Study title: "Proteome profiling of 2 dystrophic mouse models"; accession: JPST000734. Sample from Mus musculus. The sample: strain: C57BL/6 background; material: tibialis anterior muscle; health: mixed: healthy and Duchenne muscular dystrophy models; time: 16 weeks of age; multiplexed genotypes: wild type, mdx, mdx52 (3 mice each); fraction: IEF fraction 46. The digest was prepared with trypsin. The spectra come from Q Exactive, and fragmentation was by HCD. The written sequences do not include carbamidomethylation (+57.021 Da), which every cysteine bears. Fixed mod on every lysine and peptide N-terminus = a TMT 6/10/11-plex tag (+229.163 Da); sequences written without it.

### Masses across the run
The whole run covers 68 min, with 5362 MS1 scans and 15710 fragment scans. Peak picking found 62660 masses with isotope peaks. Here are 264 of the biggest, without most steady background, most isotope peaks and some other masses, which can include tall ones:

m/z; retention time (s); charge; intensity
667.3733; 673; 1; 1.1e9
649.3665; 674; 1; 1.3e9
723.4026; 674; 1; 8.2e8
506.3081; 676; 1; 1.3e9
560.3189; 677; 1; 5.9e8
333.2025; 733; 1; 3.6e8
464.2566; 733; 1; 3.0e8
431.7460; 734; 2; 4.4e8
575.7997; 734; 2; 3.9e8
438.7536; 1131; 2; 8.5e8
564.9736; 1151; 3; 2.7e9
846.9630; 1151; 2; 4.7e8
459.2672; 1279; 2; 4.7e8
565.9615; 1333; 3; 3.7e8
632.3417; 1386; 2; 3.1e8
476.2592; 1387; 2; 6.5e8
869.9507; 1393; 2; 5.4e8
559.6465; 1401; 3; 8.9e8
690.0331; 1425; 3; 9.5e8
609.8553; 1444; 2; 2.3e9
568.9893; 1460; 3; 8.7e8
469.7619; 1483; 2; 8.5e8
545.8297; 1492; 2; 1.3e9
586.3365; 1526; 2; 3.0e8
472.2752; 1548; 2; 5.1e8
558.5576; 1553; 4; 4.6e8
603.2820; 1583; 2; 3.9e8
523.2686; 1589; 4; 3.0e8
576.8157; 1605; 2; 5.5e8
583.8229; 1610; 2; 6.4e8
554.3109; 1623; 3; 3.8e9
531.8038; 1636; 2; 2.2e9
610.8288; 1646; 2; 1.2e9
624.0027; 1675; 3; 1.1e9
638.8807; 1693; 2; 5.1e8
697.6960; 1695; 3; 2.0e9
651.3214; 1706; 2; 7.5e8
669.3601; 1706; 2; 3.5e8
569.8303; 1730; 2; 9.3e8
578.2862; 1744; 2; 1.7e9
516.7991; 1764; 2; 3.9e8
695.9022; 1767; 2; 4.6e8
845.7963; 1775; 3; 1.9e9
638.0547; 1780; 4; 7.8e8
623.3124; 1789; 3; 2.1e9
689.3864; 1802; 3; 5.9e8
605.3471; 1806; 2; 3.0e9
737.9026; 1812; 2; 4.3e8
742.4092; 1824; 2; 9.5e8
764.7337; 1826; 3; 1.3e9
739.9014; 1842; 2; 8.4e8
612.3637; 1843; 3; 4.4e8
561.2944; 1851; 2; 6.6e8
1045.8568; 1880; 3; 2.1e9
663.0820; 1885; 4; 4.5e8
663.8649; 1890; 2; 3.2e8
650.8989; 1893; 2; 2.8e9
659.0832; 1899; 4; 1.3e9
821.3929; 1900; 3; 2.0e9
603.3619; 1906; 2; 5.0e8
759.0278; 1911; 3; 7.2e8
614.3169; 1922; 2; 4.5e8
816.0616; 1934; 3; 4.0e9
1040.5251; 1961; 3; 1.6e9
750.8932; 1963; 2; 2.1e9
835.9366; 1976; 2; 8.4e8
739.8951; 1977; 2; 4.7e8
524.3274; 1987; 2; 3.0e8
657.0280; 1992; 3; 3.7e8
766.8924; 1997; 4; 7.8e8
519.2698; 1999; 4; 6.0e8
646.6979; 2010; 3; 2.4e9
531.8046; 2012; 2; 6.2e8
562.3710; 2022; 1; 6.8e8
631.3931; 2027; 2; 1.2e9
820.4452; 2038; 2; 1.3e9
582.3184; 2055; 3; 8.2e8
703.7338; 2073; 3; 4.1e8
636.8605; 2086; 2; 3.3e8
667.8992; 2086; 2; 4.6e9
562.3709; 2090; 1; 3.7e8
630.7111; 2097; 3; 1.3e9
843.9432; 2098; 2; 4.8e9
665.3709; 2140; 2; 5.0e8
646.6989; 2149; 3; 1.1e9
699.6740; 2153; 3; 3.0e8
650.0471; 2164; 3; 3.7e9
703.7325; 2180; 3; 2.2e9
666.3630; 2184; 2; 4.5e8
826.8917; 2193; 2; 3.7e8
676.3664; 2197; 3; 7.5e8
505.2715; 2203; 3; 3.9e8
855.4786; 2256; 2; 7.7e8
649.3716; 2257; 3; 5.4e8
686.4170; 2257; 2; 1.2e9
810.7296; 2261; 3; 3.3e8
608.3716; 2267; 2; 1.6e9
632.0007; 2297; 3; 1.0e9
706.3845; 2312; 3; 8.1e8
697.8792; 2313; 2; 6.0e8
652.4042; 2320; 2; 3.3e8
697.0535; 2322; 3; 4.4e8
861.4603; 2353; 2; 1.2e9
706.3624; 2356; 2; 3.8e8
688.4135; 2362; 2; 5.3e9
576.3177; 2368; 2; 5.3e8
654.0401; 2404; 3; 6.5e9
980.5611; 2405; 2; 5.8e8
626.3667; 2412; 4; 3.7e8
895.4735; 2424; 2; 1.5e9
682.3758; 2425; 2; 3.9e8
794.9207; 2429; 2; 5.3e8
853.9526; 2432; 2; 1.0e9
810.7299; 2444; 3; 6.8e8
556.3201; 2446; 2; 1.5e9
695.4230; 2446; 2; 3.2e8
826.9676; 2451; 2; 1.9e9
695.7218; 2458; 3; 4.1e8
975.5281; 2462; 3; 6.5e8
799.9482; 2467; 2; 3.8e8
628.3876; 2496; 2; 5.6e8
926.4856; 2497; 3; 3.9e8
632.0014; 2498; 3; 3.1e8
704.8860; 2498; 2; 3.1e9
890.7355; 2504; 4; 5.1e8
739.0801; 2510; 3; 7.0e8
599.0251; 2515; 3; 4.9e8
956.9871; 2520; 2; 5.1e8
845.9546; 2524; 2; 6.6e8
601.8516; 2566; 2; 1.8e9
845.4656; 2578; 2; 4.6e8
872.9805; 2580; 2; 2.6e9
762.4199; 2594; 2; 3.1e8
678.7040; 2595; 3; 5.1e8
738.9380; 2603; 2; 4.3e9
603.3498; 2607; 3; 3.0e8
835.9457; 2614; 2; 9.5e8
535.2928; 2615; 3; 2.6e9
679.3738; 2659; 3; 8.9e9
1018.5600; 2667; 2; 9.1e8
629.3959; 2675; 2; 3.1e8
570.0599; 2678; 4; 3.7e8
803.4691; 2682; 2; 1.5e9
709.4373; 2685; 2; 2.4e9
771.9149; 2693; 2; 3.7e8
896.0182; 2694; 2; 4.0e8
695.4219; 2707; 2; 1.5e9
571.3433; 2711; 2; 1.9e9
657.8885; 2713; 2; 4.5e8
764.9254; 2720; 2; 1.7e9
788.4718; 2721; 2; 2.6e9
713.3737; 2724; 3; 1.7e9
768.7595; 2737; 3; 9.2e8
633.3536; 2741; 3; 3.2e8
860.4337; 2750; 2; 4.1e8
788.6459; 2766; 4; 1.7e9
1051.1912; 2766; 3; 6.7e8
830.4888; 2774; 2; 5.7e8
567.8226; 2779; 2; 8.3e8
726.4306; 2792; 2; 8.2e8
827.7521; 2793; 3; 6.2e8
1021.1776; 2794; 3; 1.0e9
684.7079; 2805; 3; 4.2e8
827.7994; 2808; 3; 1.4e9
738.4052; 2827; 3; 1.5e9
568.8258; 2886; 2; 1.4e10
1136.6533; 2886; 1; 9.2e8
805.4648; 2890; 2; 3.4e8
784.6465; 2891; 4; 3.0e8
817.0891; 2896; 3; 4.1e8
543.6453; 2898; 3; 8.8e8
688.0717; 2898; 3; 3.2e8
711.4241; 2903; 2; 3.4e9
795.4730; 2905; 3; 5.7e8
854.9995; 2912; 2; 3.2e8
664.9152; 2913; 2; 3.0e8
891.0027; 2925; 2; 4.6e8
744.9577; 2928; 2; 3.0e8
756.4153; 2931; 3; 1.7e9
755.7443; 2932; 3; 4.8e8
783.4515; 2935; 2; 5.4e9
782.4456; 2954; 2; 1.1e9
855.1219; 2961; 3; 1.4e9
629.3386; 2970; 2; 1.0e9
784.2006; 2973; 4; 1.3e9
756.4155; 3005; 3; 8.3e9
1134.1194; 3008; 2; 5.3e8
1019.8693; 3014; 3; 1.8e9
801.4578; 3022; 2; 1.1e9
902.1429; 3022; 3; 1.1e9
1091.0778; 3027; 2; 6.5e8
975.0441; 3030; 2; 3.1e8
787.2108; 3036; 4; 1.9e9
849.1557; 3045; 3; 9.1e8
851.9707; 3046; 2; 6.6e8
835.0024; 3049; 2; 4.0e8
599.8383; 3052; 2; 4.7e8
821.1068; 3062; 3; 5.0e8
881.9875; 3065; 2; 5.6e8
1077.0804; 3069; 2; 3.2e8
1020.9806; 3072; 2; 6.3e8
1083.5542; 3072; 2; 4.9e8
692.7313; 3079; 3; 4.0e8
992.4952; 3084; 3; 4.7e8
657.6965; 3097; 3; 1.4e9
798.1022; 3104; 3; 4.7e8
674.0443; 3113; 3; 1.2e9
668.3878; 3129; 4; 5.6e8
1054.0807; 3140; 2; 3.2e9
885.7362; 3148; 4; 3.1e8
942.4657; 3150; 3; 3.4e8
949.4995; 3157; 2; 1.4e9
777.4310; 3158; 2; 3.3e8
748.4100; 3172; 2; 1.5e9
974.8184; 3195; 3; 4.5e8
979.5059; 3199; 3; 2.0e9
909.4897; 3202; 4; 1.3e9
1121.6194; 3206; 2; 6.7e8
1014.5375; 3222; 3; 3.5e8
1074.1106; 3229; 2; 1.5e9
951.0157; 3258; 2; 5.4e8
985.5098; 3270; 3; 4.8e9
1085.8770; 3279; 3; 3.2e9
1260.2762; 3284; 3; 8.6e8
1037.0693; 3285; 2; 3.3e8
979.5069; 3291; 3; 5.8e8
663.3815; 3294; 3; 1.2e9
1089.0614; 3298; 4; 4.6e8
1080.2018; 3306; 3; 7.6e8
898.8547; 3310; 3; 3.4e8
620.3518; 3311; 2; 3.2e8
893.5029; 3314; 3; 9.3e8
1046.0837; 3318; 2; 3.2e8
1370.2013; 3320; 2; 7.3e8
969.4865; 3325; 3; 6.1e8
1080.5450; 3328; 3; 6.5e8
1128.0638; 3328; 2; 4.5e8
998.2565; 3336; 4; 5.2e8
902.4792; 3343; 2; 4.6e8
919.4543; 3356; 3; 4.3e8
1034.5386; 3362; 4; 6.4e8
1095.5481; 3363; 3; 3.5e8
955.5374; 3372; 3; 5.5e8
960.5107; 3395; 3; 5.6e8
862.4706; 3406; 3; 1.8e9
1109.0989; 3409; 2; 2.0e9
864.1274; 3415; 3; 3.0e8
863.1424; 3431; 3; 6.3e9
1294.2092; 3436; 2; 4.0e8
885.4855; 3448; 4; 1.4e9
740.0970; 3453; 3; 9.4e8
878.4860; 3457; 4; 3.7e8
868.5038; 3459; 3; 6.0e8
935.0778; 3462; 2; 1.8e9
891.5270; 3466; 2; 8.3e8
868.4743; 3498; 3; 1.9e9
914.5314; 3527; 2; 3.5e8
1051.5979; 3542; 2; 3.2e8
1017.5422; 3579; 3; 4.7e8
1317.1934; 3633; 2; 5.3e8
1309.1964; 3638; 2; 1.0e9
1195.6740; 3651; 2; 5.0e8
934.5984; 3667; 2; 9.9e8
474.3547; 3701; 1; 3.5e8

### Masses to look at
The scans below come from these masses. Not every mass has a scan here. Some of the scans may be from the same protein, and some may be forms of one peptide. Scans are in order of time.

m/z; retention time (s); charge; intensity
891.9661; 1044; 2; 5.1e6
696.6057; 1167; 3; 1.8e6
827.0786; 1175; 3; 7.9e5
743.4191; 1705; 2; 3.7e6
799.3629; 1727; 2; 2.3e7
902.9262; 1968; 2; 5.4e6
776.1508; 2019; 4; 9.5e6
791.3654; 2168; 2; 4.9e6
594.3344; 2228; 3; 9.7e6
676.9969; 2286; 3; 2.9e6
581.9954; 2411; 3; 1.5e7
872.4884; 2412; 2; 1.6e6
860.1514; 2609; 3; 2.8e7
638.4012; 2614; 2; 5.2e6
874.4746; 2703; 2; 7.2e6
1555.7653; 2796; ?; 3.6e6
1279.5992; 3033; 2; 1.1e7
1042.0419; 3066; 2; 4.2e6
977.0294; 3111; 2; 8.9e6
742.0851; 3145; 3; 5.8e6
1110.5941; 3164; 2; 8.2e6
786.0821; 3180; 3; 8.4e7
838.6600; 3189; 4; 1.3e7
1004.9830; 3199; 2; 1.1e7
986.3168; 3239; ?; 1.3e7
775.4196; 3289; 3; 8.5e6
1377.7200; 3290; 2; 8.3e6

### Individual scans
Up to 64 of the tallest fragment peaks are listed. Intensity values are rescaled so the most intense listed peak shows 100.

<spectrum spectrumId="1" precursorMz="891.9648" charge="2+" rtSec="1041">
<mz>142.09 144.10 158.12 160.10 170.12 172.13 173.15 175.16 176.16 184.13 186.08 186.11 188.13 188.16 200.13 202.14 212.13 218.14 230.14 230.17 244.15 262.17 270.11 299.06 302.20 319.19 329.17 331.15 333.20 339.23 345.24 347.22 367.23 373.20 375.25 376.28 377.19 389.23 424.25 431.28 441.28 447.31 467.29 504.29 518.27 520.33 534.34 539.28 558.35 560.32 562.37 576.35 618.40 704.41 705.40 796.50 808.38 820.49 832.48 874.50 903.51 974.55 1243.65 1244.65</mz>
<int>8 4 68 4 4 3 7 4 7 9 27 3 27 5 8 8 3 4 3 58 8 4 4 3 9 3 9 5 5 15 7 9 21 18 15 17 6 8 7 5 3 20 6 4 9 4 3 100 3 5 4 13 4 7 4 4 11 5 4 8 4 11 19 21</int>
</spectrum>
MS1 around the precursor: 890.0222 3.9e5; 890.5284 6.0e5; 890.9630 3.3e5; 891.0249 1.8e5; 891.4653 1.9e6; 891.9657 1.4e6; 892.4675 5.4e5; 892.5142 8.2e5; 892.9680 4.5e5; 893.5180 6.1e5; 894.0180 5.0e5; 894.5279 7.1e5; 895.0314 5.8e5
Interpreted peaks: nothing assigned
Leading candidate: none found

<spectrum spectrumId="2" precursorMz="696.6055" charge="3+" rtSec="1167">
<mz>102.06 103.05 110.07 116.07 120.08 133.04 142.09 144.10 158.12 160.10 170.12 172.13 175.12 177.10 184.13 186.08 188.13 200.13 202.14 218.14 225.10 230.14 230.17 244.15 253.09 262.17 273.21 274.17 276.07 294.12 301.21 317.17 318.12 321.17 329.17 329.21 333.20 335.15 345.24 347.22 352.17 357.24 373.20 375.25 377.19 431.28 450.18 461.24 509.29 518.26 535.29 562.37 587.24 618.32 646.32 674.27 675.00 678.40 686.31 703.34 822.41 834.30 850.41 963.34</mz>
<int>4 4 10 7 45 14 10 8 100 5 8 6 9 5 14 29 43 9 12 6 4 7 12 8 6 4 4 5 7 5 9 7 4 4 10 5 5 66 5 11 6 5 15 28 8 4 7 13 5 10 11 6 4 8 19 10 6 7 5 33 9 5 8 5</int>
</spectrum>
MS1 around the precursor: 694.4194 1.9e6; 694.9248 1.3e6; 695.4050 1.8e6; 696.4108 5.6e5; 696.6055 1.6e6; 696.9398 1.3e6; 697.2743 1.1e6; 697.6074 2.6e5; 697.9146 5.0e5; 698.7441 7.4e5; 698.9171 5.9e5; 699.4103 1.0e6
Interpreted peaks: y1 at 175.12 | y2 at 335.15 | y3 at 450.18 | y4 at 587.24 | y4²⁺ at 294.12 | y5 at 674.27 | y6 at 834.30 | y7 at 963.34 | b1 at 301.21 | b2 at 461.24 | b3 at 518.26 | b4 at 646.32 | b5 at 703.34 | b6 at 850.41 | y2-NH3 at 318.12 | b5-NH3 at 686.31 | a1 at 273.21 | a4 at 618.32 | a6 at 822.41 | immonium E at 102.06 | immonium H at 110.07 | immonium F at 120.08 | immonium C(cam) at 133.04 | intact tag at 230.17
Leading candidate: ACGQGFCDECSHDCR
Confidence: 0.99
Protein: Zinc finger FYVE domain-containing protein 1 (Zfyve1, Q810J8)

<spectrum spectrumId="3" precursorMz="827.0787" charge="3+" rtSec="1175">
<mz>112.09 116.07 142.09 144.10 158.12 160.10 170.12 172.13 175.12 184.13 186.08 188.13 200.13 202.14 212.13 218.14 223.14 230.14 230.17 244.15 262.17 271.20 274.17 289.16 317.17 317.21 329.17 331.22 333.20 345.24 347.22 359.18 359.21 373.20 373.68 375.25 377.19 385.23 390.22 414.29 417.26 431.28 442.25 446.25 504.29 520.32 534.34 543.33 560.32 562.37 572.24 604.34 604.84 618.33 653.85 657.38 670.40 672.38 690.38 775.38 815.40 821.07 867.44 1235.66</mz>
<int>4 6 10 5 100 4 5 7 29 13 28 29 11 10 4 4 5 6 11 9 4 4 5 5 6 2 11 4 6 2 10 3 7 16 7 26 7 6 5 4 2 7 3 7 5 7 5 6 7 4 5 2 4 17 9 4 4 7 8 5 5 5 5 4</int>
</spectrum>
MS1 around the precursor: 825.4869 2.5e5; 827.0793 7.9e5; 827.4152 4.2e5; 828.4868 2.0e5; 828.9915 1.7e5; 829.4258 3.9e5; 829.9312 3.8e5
Interpreted peaks: y1 at 175.12 | y2 at 331.22 | y4²⁺ at 223.14 | y7²⁺ at 373.68 | b1 at 359.21 | b2 at 446.25 | b10 at 1235.66 | b10²⁺ at 618.33 | b11²⁺ at 653.85 | b16²⁺ at 867.44 | b5-NH3²⁺ at 390.22 | prec-H2O³⁺ at 821.07 | immonium R-NH3 at 112.09 | intact tag at 230.17
Leading candidate: ESPRPPAAAEAPAGSDGEDGGRR
Confidence: 0.90
Protein: La-related protein 1 (Larp1, Q6ZQ58)

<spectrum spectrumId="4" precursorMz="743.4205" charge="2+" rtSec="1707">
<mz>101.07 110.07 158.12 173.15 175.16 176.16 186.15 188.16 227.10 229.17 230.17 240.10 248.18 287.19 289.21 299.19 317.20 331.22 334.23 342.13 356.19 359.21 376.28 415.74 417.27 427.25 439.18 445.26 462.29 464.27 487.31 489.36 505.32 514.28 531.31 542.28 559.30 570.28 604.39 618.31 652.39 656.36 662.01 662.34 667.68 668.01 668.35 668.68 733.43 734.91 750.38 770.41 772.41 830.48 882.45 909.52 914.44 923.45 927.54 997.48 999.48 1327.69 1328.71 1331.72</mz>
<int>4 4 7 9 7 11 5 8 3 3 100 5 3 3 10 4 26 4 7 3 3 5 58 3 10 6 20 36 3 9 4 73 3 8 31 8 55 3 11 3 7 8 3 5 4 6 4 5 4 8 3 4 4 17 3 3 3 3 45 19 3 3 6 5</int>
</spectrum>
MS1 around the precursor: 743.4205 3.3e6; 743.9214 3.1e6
Interpreted peaks: y1 at 376.28 | y2 at 489.36 | y3 at 604.39 | y4 at 733.43 | y5 at 830.48 | y5²⁺ at 415.74 | y6 at 927.54 | y6²⁺ at 464.27 | b1 at 317.20 | b2 at 445.26 | b3 at 559.30 | b4 at 656.36 | b6 at 882.45 | b7 at 997.48 | y6-H2O at 909.52 | b2-H2O at 427.25 | b3-NH3 at 542.28 | a1 at 289.21 | a2 at 417.27 | a3 at 531.31 | prec-NH3²⁺ at 734.91 | internal PE at 227.10 | internal PED at 342.13 | internal PPED at 439.18 | immonium Q at 101.07 | intact tag at 230.17
Leading candidate: SQNPPEDIK
Confidence: 0.99
Protein: Protein transport protein Sec31B (Sec31b, Q3TZ89)

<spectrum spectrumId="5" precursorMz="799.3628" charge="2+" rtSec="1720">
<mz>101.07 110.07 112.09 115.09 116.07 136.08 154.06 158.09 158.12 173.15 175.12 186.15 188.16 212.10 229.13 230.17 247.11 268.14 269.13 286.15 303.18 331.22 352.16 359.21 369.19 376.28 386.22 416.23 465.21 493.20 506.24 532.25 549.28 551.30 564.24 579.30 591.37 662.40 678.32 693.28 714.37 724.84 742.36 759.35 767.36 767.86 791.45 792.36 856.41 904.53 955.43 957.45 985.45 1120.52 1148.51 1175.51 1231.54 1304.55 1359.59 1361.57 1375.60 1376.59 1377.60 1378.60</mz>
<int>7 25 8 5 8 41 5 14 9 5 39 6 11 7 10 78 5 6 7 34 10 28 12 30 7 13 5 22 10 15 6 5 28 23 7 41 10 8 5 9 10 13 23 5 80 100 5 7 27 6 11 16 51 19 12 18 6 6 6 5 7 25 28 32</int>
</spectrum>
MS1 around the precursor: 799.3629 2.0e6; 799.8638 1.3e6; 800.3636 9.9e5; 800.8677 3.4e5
Interpreted peaks: y1 at 175.12 | y2 at 303.18 | b1 at 359.21 | b2 at 416.23 | b3 at 579.30 | b4 at 742.36 | b5 at 856.41 | b6 at 985.45 | b7 at 1148.51 | y1-NH3 at 158.09 | y2-NH3 at 286.15 | y3-CH4SO at 386.22 | y4-CH4SO at 549.28 | y5-CH4SO at 678.32 | y6-CH4SO at 792.36 | y7-CH4SO at 955.43 | y9-CH4SO at 1175.51 | b8-CH4SO at 1231.54 | a1 at 331.22 | a3 at 551.30 | a4 at 714.37 | a6 at 957.45 | a7 at 1120.52 | prec-CH4SO²⁺ at 767.36 | immonium Q at 101.07 | immonium R-NH3 at 112.09 | immonium Y at 136.08 | intact tag at 230.17 | prec-CH4SO²⁺ 13C at 767.86
Leading candidate: EGYYNEYM(ox)QR
Confidence: 0.99
Protein: Phosphoethanolamine/phosphocholine phosphatase (Phospho1, Q8R2H9)

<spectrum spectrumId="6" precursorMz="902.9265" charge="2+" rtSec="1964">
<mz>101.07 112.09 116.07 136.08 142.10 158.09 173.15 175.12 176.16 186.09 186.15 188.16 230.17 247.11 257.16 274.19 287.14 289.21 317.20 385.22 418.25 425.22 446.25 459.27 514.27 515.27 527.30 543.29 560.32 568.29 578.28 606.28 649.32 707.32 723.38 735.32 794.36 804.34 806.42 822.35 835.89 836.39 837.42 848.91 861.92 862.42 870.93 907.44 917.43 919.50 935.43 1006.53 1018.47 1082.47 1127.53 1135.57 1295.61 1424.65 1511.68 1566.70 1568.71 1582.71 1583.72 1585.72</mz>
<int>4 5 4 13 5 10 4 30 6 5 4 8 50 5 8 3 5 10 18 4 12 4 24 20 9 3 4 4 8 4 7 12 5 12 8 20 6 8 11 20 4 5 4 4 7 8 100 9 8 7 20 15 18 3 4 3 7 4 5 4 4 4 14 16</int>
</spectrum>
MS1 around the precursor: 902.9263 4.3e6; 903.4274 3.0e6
Interpreted peaks: y1 at 175.12 | y2 at 274.19 | y4 at 459.27 | y5 at 560.32 | y6 at 723.38 | b1 at 317.20 | b2 at 446.25 | b3 at 606.28 | b4 at 735.32 | b5 at 822.35 | b6 at 935.43 | b7 at 1082.47 | y1-NH3 at 158.09 | y2-NH3 at 257.16 | y3-NH3 at 385.22 | y5-NH3 at 543.29 | y7-CH4SO at 806.42 | y8-CH4SO at 919.50 | y9-CH4SO at 1006.53 | y10-CH4SO at 1135.57 | y11-CH4SO at 1295.61 | y12-CH4SO at 1424.65 | b5-H2O at 804.34 | b6-H2O at 917.43 | b7-CH4SO at 1018.47 | a1 at 289.21 | a2 at 418.25 | a3 at 578.28 | a4 at 707.32 | a5 at 794.36 | a6 at 907.44 | prec-CH4SO²⁺ at 870.93 | internal TGQ at 287.14 | immonium Q at 101.07 | immonium R-NH3 at 112.09 | immonium Y at 136.08 | intact tag at 230.17
Leading candidate: SECESLM(ox)YTGQVR
Confidence: 0.99
Protein: Sodium channel protein type 4 subunit alpha (Scn4a, Q9ER60)

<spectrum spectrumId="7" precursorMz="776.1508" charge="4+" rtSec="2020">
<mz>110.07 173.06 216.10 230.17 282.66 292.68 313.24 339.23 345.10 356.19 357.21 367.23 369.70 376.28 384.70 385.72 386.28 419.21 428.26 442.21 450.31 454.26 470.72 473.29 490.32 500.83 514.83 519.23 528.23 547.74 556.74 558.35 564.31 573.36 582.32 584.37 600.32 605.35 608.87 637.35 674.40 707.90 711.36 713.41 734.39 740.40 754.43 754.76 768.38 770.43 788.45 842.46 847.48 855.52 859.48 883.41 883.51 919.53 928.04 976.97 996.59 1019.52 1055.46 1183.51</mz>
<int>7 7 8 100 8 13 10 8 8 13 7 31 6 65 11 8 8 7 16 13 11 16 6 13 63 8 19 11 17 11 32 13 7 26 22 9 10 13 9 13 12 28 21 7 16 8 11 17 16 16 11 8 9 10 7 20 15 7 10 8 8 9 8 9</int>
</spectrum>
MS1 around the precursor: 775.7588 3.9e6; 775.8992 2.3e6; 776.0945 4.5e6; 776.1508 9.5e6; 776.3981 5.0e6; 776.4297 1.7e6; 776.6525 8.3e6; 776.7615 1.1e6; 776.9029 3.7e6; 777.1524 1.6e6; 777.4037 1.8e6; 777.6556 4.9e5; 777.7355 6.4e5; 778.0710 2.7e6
Interpreted peaks: y1 at 376.28 | y2 at 490.32 | y3 at 637.35 | y4²⁺ at 369.70 | y17³⁺ at 740.40 | b1 at 367.23 | b2 at 454.26 | b3 at 582.32 | b4 at 711.36 | b4²⁺ at 356.19 | b5 at 768.38 | b5²⁺ at 384.70 | b6 at 883.41 | b6²⁺ at 442.21 | b7²⁺ at 470.72 | b8 at 1055.46 | b8²⁺ at 528.23 | b9²⁺ at 556.74 | b10 at 1183.51 | b15²⁺ at 976.97 | y2-NH3 at 473.29 | y3-CH4SO at 573.36 | y4-CH4SO at 674.40 | y5-CH4SO at 788.45 | y6-CH4SO at 859.48 | b3-H2O at 564.31 | b3-H2O²⁺ at 282.66 | b8-H2O²⁺ at 519.23 | b9-H2O²⁺ at 547.74 | a1 at 339.23 | internal GN(deam) at 173.06 | internal SQ at 216.10 | internal GN(deam)GD at 345.10 | internal PEKEG at 770.43 | internal PEKEGL at 883.51 | immonium H at 110.07 | intact tag at 230.17
Leading candidate: HSQEGN(deam)GDGAPEKEGLLANTM(ox)NK
Confidence: 0.99
Protein: Sodium channel protein type 4 subunit alpha (Scn4a, Q9ER60)

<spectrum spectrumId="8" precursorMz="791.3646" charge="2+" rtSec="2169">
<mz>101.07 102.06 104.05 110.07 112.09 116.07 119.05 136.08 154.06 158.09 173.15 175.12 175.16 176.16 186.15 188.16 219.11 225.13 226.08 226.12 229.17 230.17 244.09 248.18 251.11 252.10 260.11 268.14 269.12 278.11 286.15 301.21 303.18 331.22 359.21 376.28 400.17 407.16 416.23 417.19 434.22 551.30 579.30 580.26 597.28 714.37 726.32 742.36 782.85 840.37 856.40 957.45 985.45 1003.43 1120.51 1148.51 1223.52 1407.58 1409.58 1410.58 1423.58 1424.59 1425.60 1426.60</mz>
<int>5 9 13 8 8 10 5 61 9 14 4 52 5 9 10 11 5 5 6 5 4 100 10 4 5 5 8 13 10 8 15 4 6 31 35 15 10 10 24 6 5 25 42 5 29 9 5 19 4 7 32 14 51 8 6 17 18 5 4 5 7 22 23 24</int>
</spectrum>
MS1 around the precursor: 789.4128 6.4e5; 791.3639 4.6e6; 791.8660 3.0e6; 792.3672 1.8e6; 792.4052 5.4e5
Against scan 5, this peptide measures about 16.00 Da lighter. Recurring here: scan 5's b2, b3, b4, b5, b6, b7, y1 and y2.
Interpreted peaks: y1 at 175.12 | y2 at 303.18 | y3 at 434.22 | y4 at 597.28 | y5 at 726.32 | y6 at 840.37 | y7 at 1003.43 | y9 at 1223.52 | b1 at 359.21 | b2 at 416.23 | b3 at 579.30 | b4 at 742.36 | b5 at 856.40 | b6 at 985.45 | b7 at 1148.51 | y1-NH3 at 158.09 | y2-NH3 at 286.15 | y3-NH3 at 417.19 | y4-NH3 at 580.26 | a1 at 331.22 | a3 at 551.30 | a4 at 714.37 | a6 at 957.45 | a7 at 1120.51 | prec-NH3²⁺ at 782.85 | internal NE-H2O at 226.08 | internal NE at 244.09 | internal MQ at 260.11 | internal YN at 278.11 | internal YNE at 407.16 | immonium Q at 101.07 | immonium E at 102.06 | immonium M at 104.05 | immonium R-NH3 at 112.09 | immonium Y at 136.08 | intact tag at 230.17
Leading candidate: EGYYNEYMQR
Confidence: 0.99
Protein: Phosphoethanolamine/phosphocholine phosphatase (Phospho1, Q8R2H9)

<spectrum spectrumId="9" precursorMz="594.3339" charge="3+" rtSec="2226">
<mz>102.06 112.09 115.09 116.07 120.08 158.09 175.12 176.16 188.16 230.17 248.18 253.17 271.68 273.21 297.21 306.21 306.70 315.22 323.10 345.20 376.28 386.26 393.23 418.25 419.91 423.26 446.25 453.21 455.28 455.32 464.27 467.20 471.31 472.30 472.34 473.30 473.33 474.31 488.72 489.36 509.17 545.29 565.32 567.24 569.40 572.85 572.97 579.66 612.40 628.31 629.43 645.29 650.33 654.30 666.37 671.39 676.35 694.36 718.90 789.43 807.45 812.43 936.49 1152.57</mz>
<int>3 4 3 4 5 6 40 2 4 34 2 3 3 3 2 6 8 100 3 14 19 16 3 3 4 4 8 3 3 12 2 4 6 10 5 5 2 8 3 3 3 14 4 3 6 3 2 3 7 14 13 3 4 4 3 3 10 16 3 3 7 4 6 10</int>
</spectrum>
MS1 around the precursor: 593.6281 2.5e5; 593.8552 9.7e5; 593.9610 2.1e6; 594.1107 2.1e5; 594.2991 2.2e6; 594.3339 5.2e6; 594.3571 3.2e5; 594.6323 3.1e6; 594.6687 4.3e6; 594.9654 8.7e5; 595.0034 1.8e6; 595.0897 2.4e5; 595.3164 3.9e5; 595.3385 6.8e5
Interpreted peaks: y1 at 175.12 | y3 at 629.43 | y3²⁺ at 315.22 | y5²⁺ at 423.26 | y10²⁺ at 718.90 | b1 at 345.20 | b2 at 446.25 | b4 at 694.36 | b5 at 807.45 | b6 at 936.49 | b8 at 1152.57 | y1-NH3 at 158.09 | y3-NH3 at 612.40 | y3-NH3²⁺ at 306.70 | b4-H2O at 676.35 | b5-H2O at 789.43 | a2 at 418.25 | a3 at 565.32 | a4 at 666.37 | internal PK at 455.32 | internal TDPK at 671.39 | immonium E at 102.06 | immonium R-NH3 at 112.09 | immonium F at 120.08 | intact tag at 230.17
Leading candidate: DTFTIETDPKR
Confidence: 0.99
Protein: Cadherin-5 (Cdh5, P55284)

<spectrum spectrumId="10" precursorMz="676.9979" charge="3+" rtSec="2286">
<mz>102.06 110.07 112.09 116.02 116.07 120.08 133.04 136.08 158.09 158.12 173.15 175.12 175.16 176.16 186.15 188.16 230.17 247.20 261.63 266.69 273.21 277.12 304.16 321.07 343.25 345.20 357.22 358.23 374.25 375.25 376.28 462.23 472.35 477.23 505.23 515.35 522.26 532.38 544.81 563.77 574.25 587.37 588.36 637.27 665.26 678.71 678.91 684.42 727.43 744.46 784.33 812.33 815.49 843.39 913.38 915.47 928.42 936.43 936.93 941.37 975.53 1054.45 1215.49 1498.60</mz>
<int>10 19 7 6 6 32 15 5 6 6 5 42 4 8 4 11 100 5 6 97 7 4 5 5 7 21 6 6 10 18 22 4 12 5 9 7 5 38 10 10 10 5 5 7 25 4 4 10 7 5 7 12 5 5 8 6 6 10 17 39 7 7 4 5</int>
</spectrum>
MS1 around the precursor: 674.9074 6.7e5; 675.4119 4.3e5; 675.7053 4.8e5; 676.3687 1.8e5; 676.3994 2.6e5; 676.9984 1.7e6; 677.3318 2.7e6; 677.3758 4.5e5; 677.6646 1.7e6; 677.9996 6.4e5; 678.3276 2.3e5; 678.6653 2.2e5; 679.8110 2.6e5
Interpreted peaks: y1 at 175.12 | y2 at 532.38 | y2²⁺ at 266.69 | y4 at 744.46 | y5 at 815.49 | y6 at 975.53 | y7²⁺ at 544.81 | b1 at 345.20 | b2 at 505.23 | b3 at 665.26 | b4 at 812.33 | b5 at 941.37 | b6 at 1054.45 | y1-NH3 at 158.09 | y2-NH3 at 515.35 | y4-NH3 at 727.43 | a2 at 477.23 | a3 at 637.27 | a4 at 784.33 | a5 at 913.38 | internal FE at 277.12 | internal CC at 321.07 | immonium E at 102.06 | immonium R-NH3 at 112.09 | immonium F at 120.08 | immonium C(cam) at 133.04 | intact tag at 230.17
Leading candidate: DCCFEICAPDKR
Confidence: 0.99
Protein: Src kinase-associated phosphoprotein 2 (Skap2, Q3UND0)

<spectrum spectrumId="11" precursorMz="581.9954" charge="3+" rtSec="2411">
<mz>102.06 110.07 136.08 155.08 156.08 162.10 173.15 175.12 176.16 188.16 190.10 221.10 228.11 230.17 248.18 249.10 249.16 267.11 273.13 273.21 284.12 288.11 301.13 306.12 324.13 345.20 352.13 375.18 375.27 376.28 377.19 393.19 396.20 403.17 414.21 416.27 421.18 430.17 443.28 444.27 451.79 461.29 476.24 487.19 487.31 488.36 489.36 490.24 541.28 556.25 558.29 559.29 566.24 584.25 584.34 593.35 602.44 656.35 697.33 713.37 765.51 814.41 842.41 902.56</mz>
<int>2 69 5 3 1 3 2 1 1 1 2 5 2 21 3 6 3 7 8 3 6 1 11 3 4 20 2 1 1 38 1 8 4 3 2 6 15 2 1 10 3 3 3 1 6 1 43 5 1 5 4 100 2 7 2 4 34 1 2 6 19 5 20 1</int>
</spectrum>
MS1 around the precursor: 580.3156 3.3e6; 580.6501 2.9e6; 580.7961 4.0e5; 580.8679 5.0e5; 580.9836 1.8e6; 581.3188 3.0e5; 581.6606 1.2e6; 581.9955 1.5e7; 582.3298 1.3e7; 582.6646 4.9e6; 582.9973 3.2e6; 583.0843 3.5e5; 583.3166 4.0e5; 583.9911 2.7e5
Interpreted peaks: y1 at 376.28 | y2 at 489.36 | y3 at 602.44 | y4 at 765.51 | y5 at 902.56 | y5²⁺ at 451.79 | y8²⁺ at 593.35 | b1 at 345.20 | b2 at 444.27 | b3 at 559.29 | b4 at 656.35 | b5 at 713.37 | b6 at 842.41 | b7²⁺ at 490.24 | y8-H2O²⁺ at 584.34 | b3-H2O at 541.28 | a2 at 416.27 | a6 at 814.41 | internal PG at 155.08 | internal EH-H2O at 249.10 | internal EH at 267.11 | internal HY-CO at 273.13 | internal PGE at 284.12 | internal HY at 301.13 | internal GEH-H2O at 306.12 | internal GEH at 324.13 | internal HYI at 414.21 | internal PGEH at 421.18 | internal EHY at 430.17 | internal GEHY at 487.19 | internal PGEHY at 584.25 | internal PGEHYI at 697.33 | immonium E at 102.06 | immonium H at 110.07 | immonium Y at 136.08 | intact tag at 230.17
Leading candidate: DVDPGEHYIIK
Confidence: 0.99
Protein: Arginase-1 (Arg1, Q61176)

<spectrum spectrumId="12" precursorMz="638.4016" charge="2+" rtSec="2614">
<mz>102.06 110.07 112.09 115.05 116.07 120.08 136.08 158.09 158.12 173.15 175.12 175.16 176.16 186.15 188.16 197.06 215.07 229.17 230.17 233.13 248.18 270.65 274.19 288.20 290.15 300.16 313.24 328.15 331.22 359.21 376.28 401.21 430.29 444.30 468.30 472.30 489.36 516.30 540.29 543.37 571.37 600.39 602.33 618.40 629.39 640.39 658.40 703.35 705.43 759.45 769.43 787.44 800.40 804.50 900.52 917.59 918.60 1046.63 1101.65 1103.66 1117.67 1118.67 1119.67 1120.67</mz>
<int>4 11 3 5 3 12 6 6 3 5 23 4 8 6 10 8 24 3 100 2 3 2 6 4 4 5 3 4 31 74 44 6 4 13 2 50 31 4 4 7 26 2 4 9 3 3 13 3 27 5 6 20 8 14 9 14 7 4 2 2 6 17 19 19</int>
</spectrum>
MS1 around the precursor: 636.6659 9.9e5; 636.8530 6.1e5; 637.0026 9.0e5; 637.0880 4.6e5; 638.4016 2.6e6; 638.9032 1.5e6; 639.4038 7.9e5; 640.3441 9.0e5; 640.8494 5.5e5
Interpreted peaks: y1 at 376.28 | y2 at 489.36 | y3 at 618.40 | y4 at 705.43 | y5 at 804.50 | y6 at 917.59 | b1 at 359.21 | b2 at 472.30 | b3 at 571.37 | b4 at 658.40 | b5 at 787.44 | b6 at 900.52 | y3-H2O at 600.39 | b4-H2O at 640.39 | b5-H2O at 769.43 | a1 at 331.22 | a2 at 444.30 | a3 at 543.37 | a5 at 759.45 | prec-H2O²⁺ at 629.39 | immonium E at 102.06 | intact tag at 230.17
Leading candidate: ELVSELK
Confidence: 0.99
Protein: Thrombospondin-1 (Thbs1, P35441)

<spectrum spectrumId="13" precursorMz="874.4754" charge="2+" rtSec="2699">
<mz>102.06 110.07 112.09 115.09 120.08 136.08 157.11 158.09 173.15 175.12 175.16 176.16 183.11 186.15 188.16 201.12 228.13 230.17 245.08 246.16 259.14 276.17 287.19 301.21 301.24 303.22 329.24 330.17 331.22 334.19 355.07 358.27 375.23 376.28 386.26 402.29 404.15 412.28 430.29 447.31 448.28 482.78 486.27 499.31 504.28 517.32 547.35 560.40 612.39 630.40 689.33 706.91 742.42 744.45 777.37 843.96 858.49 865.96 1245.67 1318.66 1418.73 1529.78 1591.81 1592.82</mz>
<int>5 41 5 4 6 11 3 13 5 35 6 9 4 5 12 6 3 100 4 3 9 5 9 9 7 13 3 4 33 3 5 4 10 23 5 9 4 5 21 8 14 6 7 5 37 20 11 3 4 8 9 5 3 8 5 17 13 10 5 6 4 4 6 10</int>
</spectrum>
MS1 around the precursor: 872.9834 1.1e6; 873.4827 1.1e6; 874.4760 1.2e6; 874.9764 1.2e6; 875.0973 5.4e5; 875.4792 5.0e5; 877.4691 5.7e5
Interpreted peaks: y1 at 175.12 | y2 at 276.17 | y3 at 375.23 | y4 at 504.28 | y7 at 777.37 | y12 at 1318.66 | b1 at 331.22 | b2 at 430.29 | b3 at 517.32 | b4 at 630.40 | b5 at 744.45 | b6 at 858.49 | y1-H2O at 157.11 | y1-NH3 at 158.09 | y2-NH3 at 259.14 | y4-H2O at 486.27 | b2-H2O at 412.28 | b3-H2O at 499.31 | b4-H2O at 612.39 | a1 at 303.22 | a2 at 402.29 | prec-NH3²⁺ at 865.96 | internal SL-H2O at 183.11 | internal SL at 201.12 | internal LN at 228.13 | internal DE at 245.08 | internal EVT at 330.17 | immonium E at 102.06 | immonium R-NH3 at 112.09 | intact tag at 230.17
Leading candidate: TVSLNNLSADEVTR
Confidence: 0.99
Protein: NADH dehydrogenase [ubiquinone] 1 alpha subcomplex subunit 2 (Ndufa2, Q9CQ75)

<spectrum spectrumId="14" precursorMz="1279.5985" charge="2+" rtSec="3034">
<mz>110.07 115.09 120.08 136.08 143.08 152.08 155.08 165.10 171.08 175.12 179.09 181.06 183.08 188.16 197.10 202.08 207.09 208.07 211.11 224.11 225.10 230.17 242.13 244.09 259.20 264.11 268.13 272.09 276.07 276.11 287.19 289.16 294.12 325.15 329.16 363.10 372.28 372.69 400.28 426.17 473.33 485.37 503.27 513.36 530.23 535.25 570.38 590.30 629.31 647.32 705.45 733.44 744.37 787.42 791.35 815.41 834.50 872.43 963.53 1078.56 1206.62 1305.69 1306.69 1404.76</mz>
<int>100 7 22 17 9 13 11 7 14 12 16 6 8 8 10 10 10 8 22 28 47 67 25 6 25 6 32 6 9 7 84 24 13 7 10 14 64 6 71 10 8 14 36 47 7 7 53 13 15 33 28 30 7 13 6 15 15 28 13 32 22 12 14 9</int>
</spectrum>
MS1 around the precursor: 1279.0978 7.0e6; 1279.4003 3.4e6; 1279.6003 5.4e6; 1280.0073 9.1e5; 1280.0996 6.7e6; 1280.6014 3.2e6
Interpreted peaks: b1 at 287.19 | b2 at 400.28 | b3 at 513.36 | b4 at 570.38 | b5 at 733.44 | b6 at 834.50 | b7 at 963.53 | b8 at 1078.56 | b9 at 1206.62 | b10 at 1305.69 | b11 at 1404.76 | y2-H2O at 225.10 | y4-H2O at 426.17 | a1 at 259.20 | a2 at 372.28 | a3 at 485.37 | a5 at 705.45 | internal NS at 202.08 | internal DQ at 244.09 | internal CD at 276.07 | internal SCD at 363.10 | immonium H at 110.07 | immonium F at 120.08 | immonium Y at 136.08 | intact tag at 230.17 | b10 13C at 1306.69
Leading candidate: GILGYTEDQVVSCDFNSNSHS
Confidence: 0.90
Protein: Glyceraldehyde-3-phosphate dehydrogenase (Gapdh, P16858)

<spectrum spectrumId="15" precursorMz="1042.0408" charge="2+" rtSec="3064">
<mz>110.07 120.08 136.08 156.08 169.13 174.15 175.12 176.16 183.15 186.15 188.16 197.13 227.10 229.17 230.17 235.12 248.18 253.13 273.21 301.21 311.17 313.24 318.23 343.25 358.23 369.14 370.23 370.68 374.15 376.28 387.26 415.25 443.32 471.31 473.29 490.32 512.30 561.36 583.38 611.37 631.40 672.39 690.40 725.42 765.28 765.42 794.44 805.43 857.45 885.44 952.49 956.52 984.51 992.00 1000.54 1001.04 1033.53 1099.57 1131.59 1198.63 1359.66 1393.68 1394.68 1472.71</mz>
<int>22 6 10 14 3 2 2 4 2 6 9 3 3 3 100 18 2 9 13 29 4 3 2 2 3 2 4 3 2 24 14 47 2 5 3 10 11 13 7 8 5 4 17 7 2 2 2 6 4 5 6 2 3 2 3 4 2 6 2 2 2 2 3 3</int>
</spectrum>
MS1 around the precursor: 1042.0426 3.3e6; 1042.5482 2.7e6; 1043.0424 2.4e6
Interpreted peaks: y1 at 376.28 | y2 at 490.32 | y3 at 561.36 | y4 at 690.40 | y5 at 805.43 | y6 at 952.49 | y7 at 1099.57 | y8 at 1198.63 | y10 at 1472.71 | b1 at 301.21 | b2 at 415.25 | b3 at 512.30 | b4 at 611.37 | b5 at 725.42 | b6 at 885.44 | b7 at 984.51 | b8 at 1131.59 | b10 at 1393.68 | y2-NH3 at 473.29 | y4-H2O at 672.39 | a1 at 273.21 | a2 at 387.26 | a4 at 583.38 | a6 at 857.45 | a7 at 956.52 | prec-NH3²⁺ at 1033.53 | internal PV-CO at 169.13 | internal PV at 197.13 | internal NPV at 311.17 | internal VNC at 374.15 | immonium F at 120.08 | intact tag at 230.17 | b10 13C at 1394.68
Leading candidate: ANPVNCVFFDEANK
Confidence: 0.99
Protein: Regulator of MON1-CCZ1 complex (Rmc1, Q8VC42)

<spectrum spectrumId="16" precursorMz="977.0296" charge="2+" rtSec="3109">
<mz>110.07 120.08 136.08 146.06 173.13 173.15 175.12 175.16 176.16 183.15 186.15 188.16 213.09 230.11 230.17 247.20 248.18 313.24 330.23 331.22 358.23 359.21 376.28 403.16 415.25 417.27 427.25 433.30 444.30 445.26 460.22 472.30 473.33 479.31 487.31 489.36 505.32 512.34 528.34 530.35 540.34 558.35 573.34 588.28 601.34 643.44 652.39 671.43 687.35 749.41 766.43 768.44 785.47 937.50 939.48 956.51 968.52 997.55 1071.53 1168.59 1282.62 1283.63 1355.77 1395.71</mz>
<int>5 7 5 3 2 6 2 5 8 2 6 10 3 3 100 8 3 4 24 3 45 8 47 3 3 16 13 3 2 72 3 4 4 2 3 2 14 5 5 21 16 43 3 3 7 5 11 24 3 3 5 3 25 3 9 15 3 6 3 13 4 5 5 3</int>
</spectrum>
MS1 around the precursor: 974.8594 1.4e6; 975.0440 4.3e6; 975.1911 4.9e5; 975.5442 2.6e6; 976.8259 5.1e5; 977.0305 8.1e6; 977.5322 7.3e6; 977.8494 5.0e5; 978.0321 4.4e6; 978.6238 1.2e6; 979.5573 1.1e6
Interpreted peaks: y1 at 376.28 | y2 at 505.32 | y3 at 652.39 | y4 at 766.43 | y5 at 956.51 | y6 at 1071.53 | y7 at 1168.59 | y8 at 1282.62 | y9 at 1395.71 | b1 at 358.23 | b2 at 445.26 | b3 at 558.35 | b4 at 671.43 | b5 at 785.47 | b7 at 997.55 | y2-H2O at 487.31 | y4-NH3 at 749.41 | y5-NH3 at 939.48 | b2-H2O at 427.25 | b3-H2O at 540.34 | b5-NH3 at 768.44 | a1 at 330.23 | a2 at 417.27 | a3 at 530.35 | a4 at 643.44 | prec-NH3²⁺ at 968.52 | internal PD at 213.09 | internal PDW(kyn) at 403.16 | immonium F at 120.08 | intact tag at 230.17 | y8 13C at 1283.63
Leading candidate: QSIINPDW(kyn)NFEK
Confidence: 0.90
Protein: Vesicle-fusing ATPase (Nsf, P46460)

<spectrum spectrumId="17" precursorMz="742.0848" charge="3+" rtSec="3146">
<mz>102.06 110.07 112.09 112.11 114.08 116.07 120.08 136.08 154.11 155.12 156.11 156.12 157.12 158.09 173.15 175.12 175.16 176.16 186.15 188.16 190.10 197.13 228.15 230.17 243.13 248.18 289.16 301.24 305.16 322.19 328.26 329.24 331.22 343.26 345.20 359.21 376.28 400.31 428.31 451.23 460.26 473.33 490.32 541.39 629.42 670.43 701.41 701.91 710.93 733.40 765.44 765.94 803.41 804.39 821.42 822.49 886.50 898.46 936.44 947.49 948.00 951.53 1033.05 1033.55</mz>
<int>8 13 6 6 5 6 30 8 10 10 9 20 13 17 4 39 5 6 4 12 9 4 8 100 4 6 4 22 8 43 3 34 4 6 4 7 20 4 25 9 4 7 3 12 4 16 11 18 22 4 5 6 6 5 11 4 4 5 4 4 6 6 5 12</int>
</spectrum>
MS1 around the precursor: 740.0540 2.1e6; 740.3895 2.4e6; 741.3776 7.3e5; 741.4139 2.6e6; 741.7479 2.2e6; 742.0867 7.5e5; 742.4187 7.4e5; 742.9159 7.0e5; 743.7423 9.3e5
Interpreted peaks: y1 at 175.12 | y2 at 322.19 | y3 at 451.23 | y6 at 821.42 | y7 at 936.44 | b1 at 329.24 | b2 at 428.31 | b3 at 541.39 | b4 at 670.43 | y1-NH3 at 158.09 | y2-NH3 at 305.16 | y6-H2O at 803.41 | y6-NH3 at 804.39 | a1 at 301.24 | a2 at 400.31 | immonium E at 102.06 | immonium R-NH3 at 112.09 | immonium F at 120.08 | intact tag at 230.17
Leading candidate: VVIEFNKDQLEEFR
Confidence: 0.99
Protein: Myosin light chain 6B (Myl6b, Q8CI43)

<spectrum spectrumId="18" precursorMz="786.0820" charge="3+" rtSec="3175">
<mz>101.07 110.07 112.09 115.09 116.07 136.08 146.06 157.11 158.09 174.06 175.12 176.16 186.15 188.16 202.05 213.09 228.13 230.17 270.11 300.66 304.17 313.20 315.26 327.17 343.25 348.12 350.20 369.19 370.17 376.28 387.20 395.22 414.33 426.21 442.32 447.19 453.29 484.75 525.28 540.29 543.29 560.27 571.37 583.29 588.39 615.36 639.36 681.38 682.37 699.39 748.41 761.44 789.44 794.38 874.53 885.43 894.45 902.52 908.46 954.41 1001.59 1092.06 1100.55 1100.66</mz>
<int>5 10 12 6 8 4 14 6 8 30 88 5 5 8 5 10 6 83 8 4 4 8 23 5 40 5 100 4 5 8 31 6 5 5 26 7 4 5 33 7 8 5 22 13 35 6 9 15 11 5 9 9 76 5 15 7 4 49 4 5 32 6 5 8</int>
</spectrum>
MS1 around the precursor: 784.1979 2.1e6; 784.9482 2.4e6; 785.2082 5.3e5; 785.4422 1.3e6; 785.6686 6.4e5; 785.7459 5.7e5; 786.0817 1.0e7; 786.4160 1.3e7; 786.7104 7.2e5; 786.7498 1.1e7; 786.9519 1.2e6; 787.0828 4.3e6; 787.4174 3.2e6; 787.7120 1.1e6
Interpreted peaks: y1 at 175.12 | y3 at 387.20 | y5²⁺ at 300.66 | y6 at 699.39 | y6²⁺ at 350.20 | y9²⁺ at 484.75 | b1 at 343.25 | b2 at 442.32 | b3 at 571.37 | b4 at 789.44 | b5 at 902.52 | b6 at 1001.59 | b7 at 1100.66 | y1-H2O at 157.11 | y1-NH3 at 158.09 | y3-H2O at 369.19 | y3-NH3 at 370.17 | y5-NH3 at 583.29 | y6-H2O at 681.38 | y6-NH3 at 682.37 | y8-NH3 at 894.45 | a1 at 315.26 | a2 at 414.33 | a4 at 761.44 | a5 at 874.53 | internal PD at 213.09 | internal VQ at 228.13 | internal GPD at 270.11 | internal VGR at 313.20 | internal EW(diox) at 348.12 | internal GRPD at 426.21 | internal VEW(diox) at 447.19 | internal PDVGR at 525.28 | internal VEW(diox)I at 560.27 | immonium Q at 101.07 | immonium R-NH3 at 112.09 | intact tag at 230.17
Leading candidate: LVEW(diox)IVVQCGPDVGRPDR
Confidence: 0.90
Protein: Transgelin (Tagln, P37804)

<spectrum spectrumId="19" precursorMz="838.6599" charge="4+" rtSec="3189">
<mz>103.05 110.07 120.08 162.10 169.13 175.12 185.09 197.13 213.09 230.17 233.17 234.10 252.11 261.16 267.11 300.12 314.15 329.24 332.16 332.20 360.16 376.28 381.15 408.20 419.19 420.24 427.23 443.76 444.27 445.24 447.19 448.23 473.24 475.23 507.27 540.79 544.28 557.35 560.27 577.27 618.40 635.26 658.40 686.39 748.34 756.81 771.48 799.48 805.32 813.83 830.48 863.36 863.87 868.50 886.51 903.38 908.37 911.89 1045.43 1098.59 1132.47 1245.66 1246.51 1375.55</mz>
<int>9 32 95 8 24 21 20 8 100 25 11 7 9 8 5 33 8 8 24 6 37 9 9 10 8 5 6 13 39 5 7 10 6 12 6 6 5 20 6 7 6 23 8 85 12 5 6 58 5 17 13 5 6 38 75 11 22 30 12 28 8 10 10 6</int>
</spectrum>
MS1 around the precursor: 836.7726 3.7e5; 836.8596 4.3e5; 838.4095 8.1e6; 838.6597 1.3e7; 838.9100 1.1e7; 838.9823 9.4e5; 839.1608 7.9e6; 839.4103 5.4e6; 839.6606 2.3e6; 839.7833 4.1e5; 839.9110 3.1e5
Interpreted peaks: y1 at 175.12 | y4 at 475.23 | y5 at 635.26 | y6 at 748.34 | y7 at 908.37 | y8 at 1045.43 | y9 at 1132.47 | y10 at 1246.51 | y11 at 1375.55 | y12²⁺ at 756.81 | y14²⁺ at 813.83 | y15²⁺ at 863.36 | y16²⁺ at 911.89 | b1 at 329.24 | b2 at 444.27 | b3 at 557.35 | b4 at 686.39 | b5 at 799.48 | b6 at 886.51 | b8 at 1098.59 | b9 at 1245.66 | y14-NH3²⁺ at 805.32 | y16-NH3²⁺ at 903.38 | b6-H2O at 868.50 | a4 at 658.40 | a5 at 771.48 | internal VP-CO at 169.13 | internal SP at 185.09 | internal VP at 197.13 | internal PD at 213.09 | internal FL-CO at 233.17 | internal GGH at 252.11 | internal FL at 261.16 | internal HE at 267.11 | internal SPD at 300.12 | internal FLA at 332.20 | internal PDF at 360.16 | internal HEN at 381.15 | internal SPDF at 447.19 | internal PVGGH at 448.23 | internal PDFL at 473.24 | internal PDFLA at 544.28 | internal PVGGHE at 577.27 | immonium H at 110.07 | immonium F at 120.08 | intact tag at 230.17 | y15²⁺ 13C at 863.87
Leading candidate: VDLEISPDFLAVPVGGHENSHCICGNER selected as M+1
Confidence: 0.90
Protein: Pregnancy zone protein (Pzp, Q61838)

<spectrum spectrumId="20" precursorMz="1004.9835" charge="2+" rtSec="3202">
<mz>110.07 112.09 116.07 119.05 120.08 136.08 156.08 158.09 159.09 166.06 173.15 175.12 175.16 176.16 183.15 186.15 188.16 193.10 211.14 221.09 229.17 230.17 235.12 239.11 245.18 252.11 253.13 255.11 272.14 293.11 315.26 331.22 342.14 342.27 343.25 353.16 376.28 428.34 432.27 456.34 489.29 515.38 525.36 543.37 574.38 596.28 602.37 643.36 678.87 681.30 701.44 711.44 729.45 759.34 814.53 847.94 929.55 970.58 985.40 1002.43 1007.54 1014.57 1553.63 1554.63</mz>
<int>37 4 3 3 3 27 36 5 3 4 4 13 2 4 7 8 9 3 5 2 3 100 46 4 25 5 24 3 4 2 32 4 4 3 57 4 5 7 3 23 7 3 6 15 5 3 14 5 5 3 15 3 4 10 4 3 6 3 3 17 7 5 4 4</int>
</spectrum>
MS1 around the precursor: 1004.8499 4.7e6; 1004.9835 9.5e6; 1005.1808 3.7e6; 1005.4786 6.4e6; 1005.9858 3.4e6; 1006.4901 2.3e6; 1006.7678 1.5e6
Interpreted peaks: y1 at 175.12 | y5 at 596.28 | y6 at 759.34 | y8 at 1002.43 | y12 at 1553.63 | b1 at 343.25 | b2 at 456.34 | b3 at 543.37 | b4 at 729.45 | b6 at 1007.54 | y1-NH3 at 158.09 | y2-NH3 at 272.14 | y8-NH3 at 985.40 | b3-H2O at 525.36 | b4-H2O at 711.44 | a1 at 315.26 | a2 at 428.34 | a3 at 515.38 | immonium R-NH3 at 112.09 | immonium Y at 136.08 | immonium W at 159.09 | intact tag at 230.17 | y12 13C at 1554.63
Leading candidate: LISWYDNEYGYSNR
Confidence: 0.99
Protein: Glyceraldehyde-3-phosphate dehydrogenase (Gapdh, P16858)

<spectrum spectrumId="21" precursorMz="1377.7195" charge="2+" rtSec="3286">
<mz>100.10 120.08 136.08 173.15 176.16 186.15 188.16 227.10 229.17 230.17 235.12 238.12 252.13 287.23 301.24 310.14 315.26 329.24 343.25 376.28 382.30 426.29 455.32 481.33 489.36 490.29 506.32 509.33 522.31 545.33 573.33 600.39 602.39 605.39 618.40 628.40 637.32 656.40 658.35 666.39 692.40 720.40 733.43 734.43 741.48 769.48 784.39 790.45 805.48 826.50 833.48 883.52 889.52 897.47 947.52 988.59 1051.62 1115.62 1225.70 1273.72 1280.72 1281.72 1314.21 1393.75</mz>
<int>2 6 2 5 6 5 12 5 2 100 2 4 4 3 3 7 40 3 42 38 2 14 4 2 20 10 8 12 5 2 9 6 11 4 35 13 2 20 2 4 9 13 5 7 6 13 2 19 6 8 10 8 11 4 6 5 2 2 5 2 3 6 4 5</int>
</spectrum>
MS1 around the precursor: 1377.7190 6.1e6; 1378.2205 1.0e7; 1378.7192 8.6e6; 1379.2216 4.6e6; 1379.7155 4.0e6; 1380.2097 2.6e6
Interpreted peaks: y1 at 376.28 | y2 at 489.36 | y3 at 618.40 | y4 at 733.43 | y5 at 790.45 | y6 at 889.52 | y7 at 988.59 | b1 at 343.25 | b3 at 637.32 | b4 at 784.39 | b5 at 897.47 | y3-H2O at 600.39 | y10-CH4SO at 1225.70 | a1 at 315.26 | immonium F at 120.08 | intact tag at 230.17
Leading candidate: IMM(diox)FIGGPATQGPGM(ox)VVGDELK
Confidence: 0.35
Other candidates: IM(diox)MFIGGPATQGP(ox)GMVVGDELK, probability 0.25; IM(diox)MFIGGPATQGPGM(ox)VVGDELK, probability 0.15; IM(diox)MFIGGP(ox)ATQGPGMVVGDELK, probability 0.10
Protein: Protein transport protein Sec23A (Sec23a, Q01405)

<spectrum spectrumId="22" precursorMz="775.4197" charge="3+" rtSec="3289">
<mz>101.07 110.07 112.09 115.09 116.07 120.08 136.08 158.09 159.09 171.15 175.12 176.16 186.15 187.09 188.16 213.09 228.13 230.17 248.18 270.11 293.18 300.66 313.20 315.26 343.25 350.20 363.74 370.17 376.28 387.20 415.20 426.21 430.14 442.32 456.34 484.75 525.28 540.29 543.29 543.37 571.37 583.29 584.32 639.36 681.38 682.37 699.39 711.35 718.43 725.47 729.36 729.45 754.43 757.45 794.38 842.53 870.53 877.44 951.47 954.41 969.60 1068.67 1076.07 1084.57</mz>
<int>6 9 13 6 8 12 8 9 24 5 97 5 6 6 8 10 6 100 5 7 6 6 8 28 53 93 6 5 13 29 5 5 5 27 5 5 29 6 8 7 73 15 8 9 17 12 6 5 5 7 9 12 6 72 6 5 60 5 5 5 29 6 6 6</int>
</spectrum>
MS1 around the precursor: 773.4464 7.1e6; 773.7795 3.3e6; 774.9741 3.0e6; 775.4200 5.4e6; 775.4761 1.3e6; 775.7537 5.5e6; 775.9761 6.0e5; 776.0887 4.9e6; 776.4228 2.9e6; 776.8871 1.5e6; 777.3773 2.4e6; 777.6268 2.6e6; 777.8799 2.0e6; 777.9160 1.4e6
Against scan 18, the neutral mass is about 31.99 Da lighter. Recurring here: that scan's b2, b3, y1, y3, y5²⁺, y6, y6²⁺ and y9²⁺. Shifted by that mass: scan 18's b4 to 757.45, b5 to 870.53, b6 to 969.60, b7 to 1068.67.
Interpreted peaks: y1 at 175.12 | y3 at 387.20 | y5²⁺ at 300.66 | y6 at 699.39 | y6²⁺ at 350.20 | y9²⁺ at 484.75 | y15²⁺ at 877.44 | b1 at 343.25 | b2 at 442.32 | b3 at 571.37 | b4 at 757.45 | b5 at 870.53 | b6 at 969.60 | b7 at 1068.67 | y1-NH3 at 158.09 | y3-NH3 at 370.17 | y5-NH3 at 583.29 | y6-H2O at 681.38 | y6-NH3 at 682.37 | y9-NH3 at 951.47 | a1 at 315.26 | a3 at 543.37 | a4 at 729.45 | a5 at 842.53 | internal PD at 213.09 | internal VQ at 228.13 | internal GPD at 270.11 | internal VGR at 313.20 | internal VEW at 415.20 | internal GRPD at 426.21 | internal CGPD at 430.14 | internal PDVGR at 525.28 | immonium Q at 101.07 | immonium R-NH3 at 112.09 | immonium W at 159.09 | intact tag at 230.17
Leading candidate: LVEWIVVQCGPDVGRPDR
Confidence: 0.99
Protein: Transgelin (Tagln, P37804)

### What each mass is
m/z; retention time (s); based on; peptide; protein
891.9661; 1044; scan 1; no label; -
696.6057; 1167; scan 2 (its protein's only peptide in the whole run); ACGQGFCDECSHDCR; Zfyve1 (rests on one peptide)
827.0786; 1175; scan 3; ESPRPPAAAEAPAGSDGEDGGRR; Larp1
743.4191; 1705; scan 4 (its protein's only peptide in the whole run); SQNPPEDIK; Sec31b (rests on one peptide)
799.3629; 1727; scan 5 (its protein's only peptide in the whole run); EGYYNEYM(ox)QR; Phospho1 (rests on one peptide)
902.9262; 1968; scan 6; SECESLM(ox)YTGQVR; Scn4a
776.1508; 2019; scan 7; HSQEGN(deam)GDGAPEKEGLLANTM(ox)NK; Scn4a
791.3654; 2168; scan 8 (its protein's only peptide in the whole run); EGYYNEYMQR; Phospho1 (rests on one peptide)
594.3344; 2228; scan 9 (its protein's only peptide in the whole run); DTFTIETDPKR; Cdh5 (rests on one peptide)
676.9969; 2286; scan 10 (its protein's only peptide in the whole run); DCCFEICAPDKR; Skap2 (rests on one peptide)
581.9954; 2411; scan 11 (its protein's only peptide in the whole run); DVDPGEHYIIK; Arg1 (rests on one peptide)
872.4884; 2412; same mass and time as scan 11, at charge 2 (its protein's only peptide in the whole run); DVDPGEHYIIK; Arg1 (rests on one peptide)
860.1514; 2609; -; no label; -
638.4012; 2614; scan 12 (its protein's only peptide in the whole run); ELVSELK; Thbs1 (rests on one peptide)
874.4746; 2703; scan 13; TVSLNNLSADEVTR; Ndufa2
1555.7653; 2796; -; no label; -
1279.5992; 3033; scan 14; GILGYTEDQVVSCDFNSNSHS; Gapdh
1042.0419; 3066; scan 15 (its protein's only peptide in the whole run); ANPVNCVFFDEANK; Rmc1 (rests on one peptide)
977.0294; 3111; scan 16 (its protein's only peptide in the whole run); QSIINPDW(kyn)NFEK; Nsf (rests on one peptide)
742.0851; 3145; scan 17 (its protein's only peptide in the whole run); VVIEFNKDQLEEFR; Myl6b (rests on one peptide)
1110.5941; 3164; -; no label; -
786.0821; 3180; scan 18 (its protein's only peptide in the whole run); LVEW(diox)IVVQCGPDVGRPDR; Tagln (rests on one peptide)
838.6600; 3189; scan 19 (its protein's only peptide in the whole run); VDLEISPDFLAVPVGGHENSHCICGNER selected as M+1; Pzp (rests on one peptide)
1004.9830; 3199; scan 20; LISWYDNEYGYSNR; Gapdh
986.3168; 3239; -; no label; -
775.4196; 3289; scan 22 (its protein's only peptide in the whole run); LVEWIVVQCGPDVGRPDR; Tagln (rests on one peptide)
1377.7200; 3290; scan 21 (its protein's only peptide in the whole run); IMM(diox)FIGGPATQGPGM(ox)VVGDELK (site uncertain); Sec23a (rests on one peptide)

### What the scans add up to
- Scans 6 and 7: 2 peptides of Sodium channel protein type 4 subunit alpha (Scn4a, Q9ER60). These scans cover residues 1201-1213 and 1750-1772 of its 1841 residues.
- Scans 14 and 20: 2 peptides of Glyceraldehyde-3-phosphate dehydrogenase (Gapdh, P16858). These scans cover residues 270-290 and 308-321 of its 333 residues.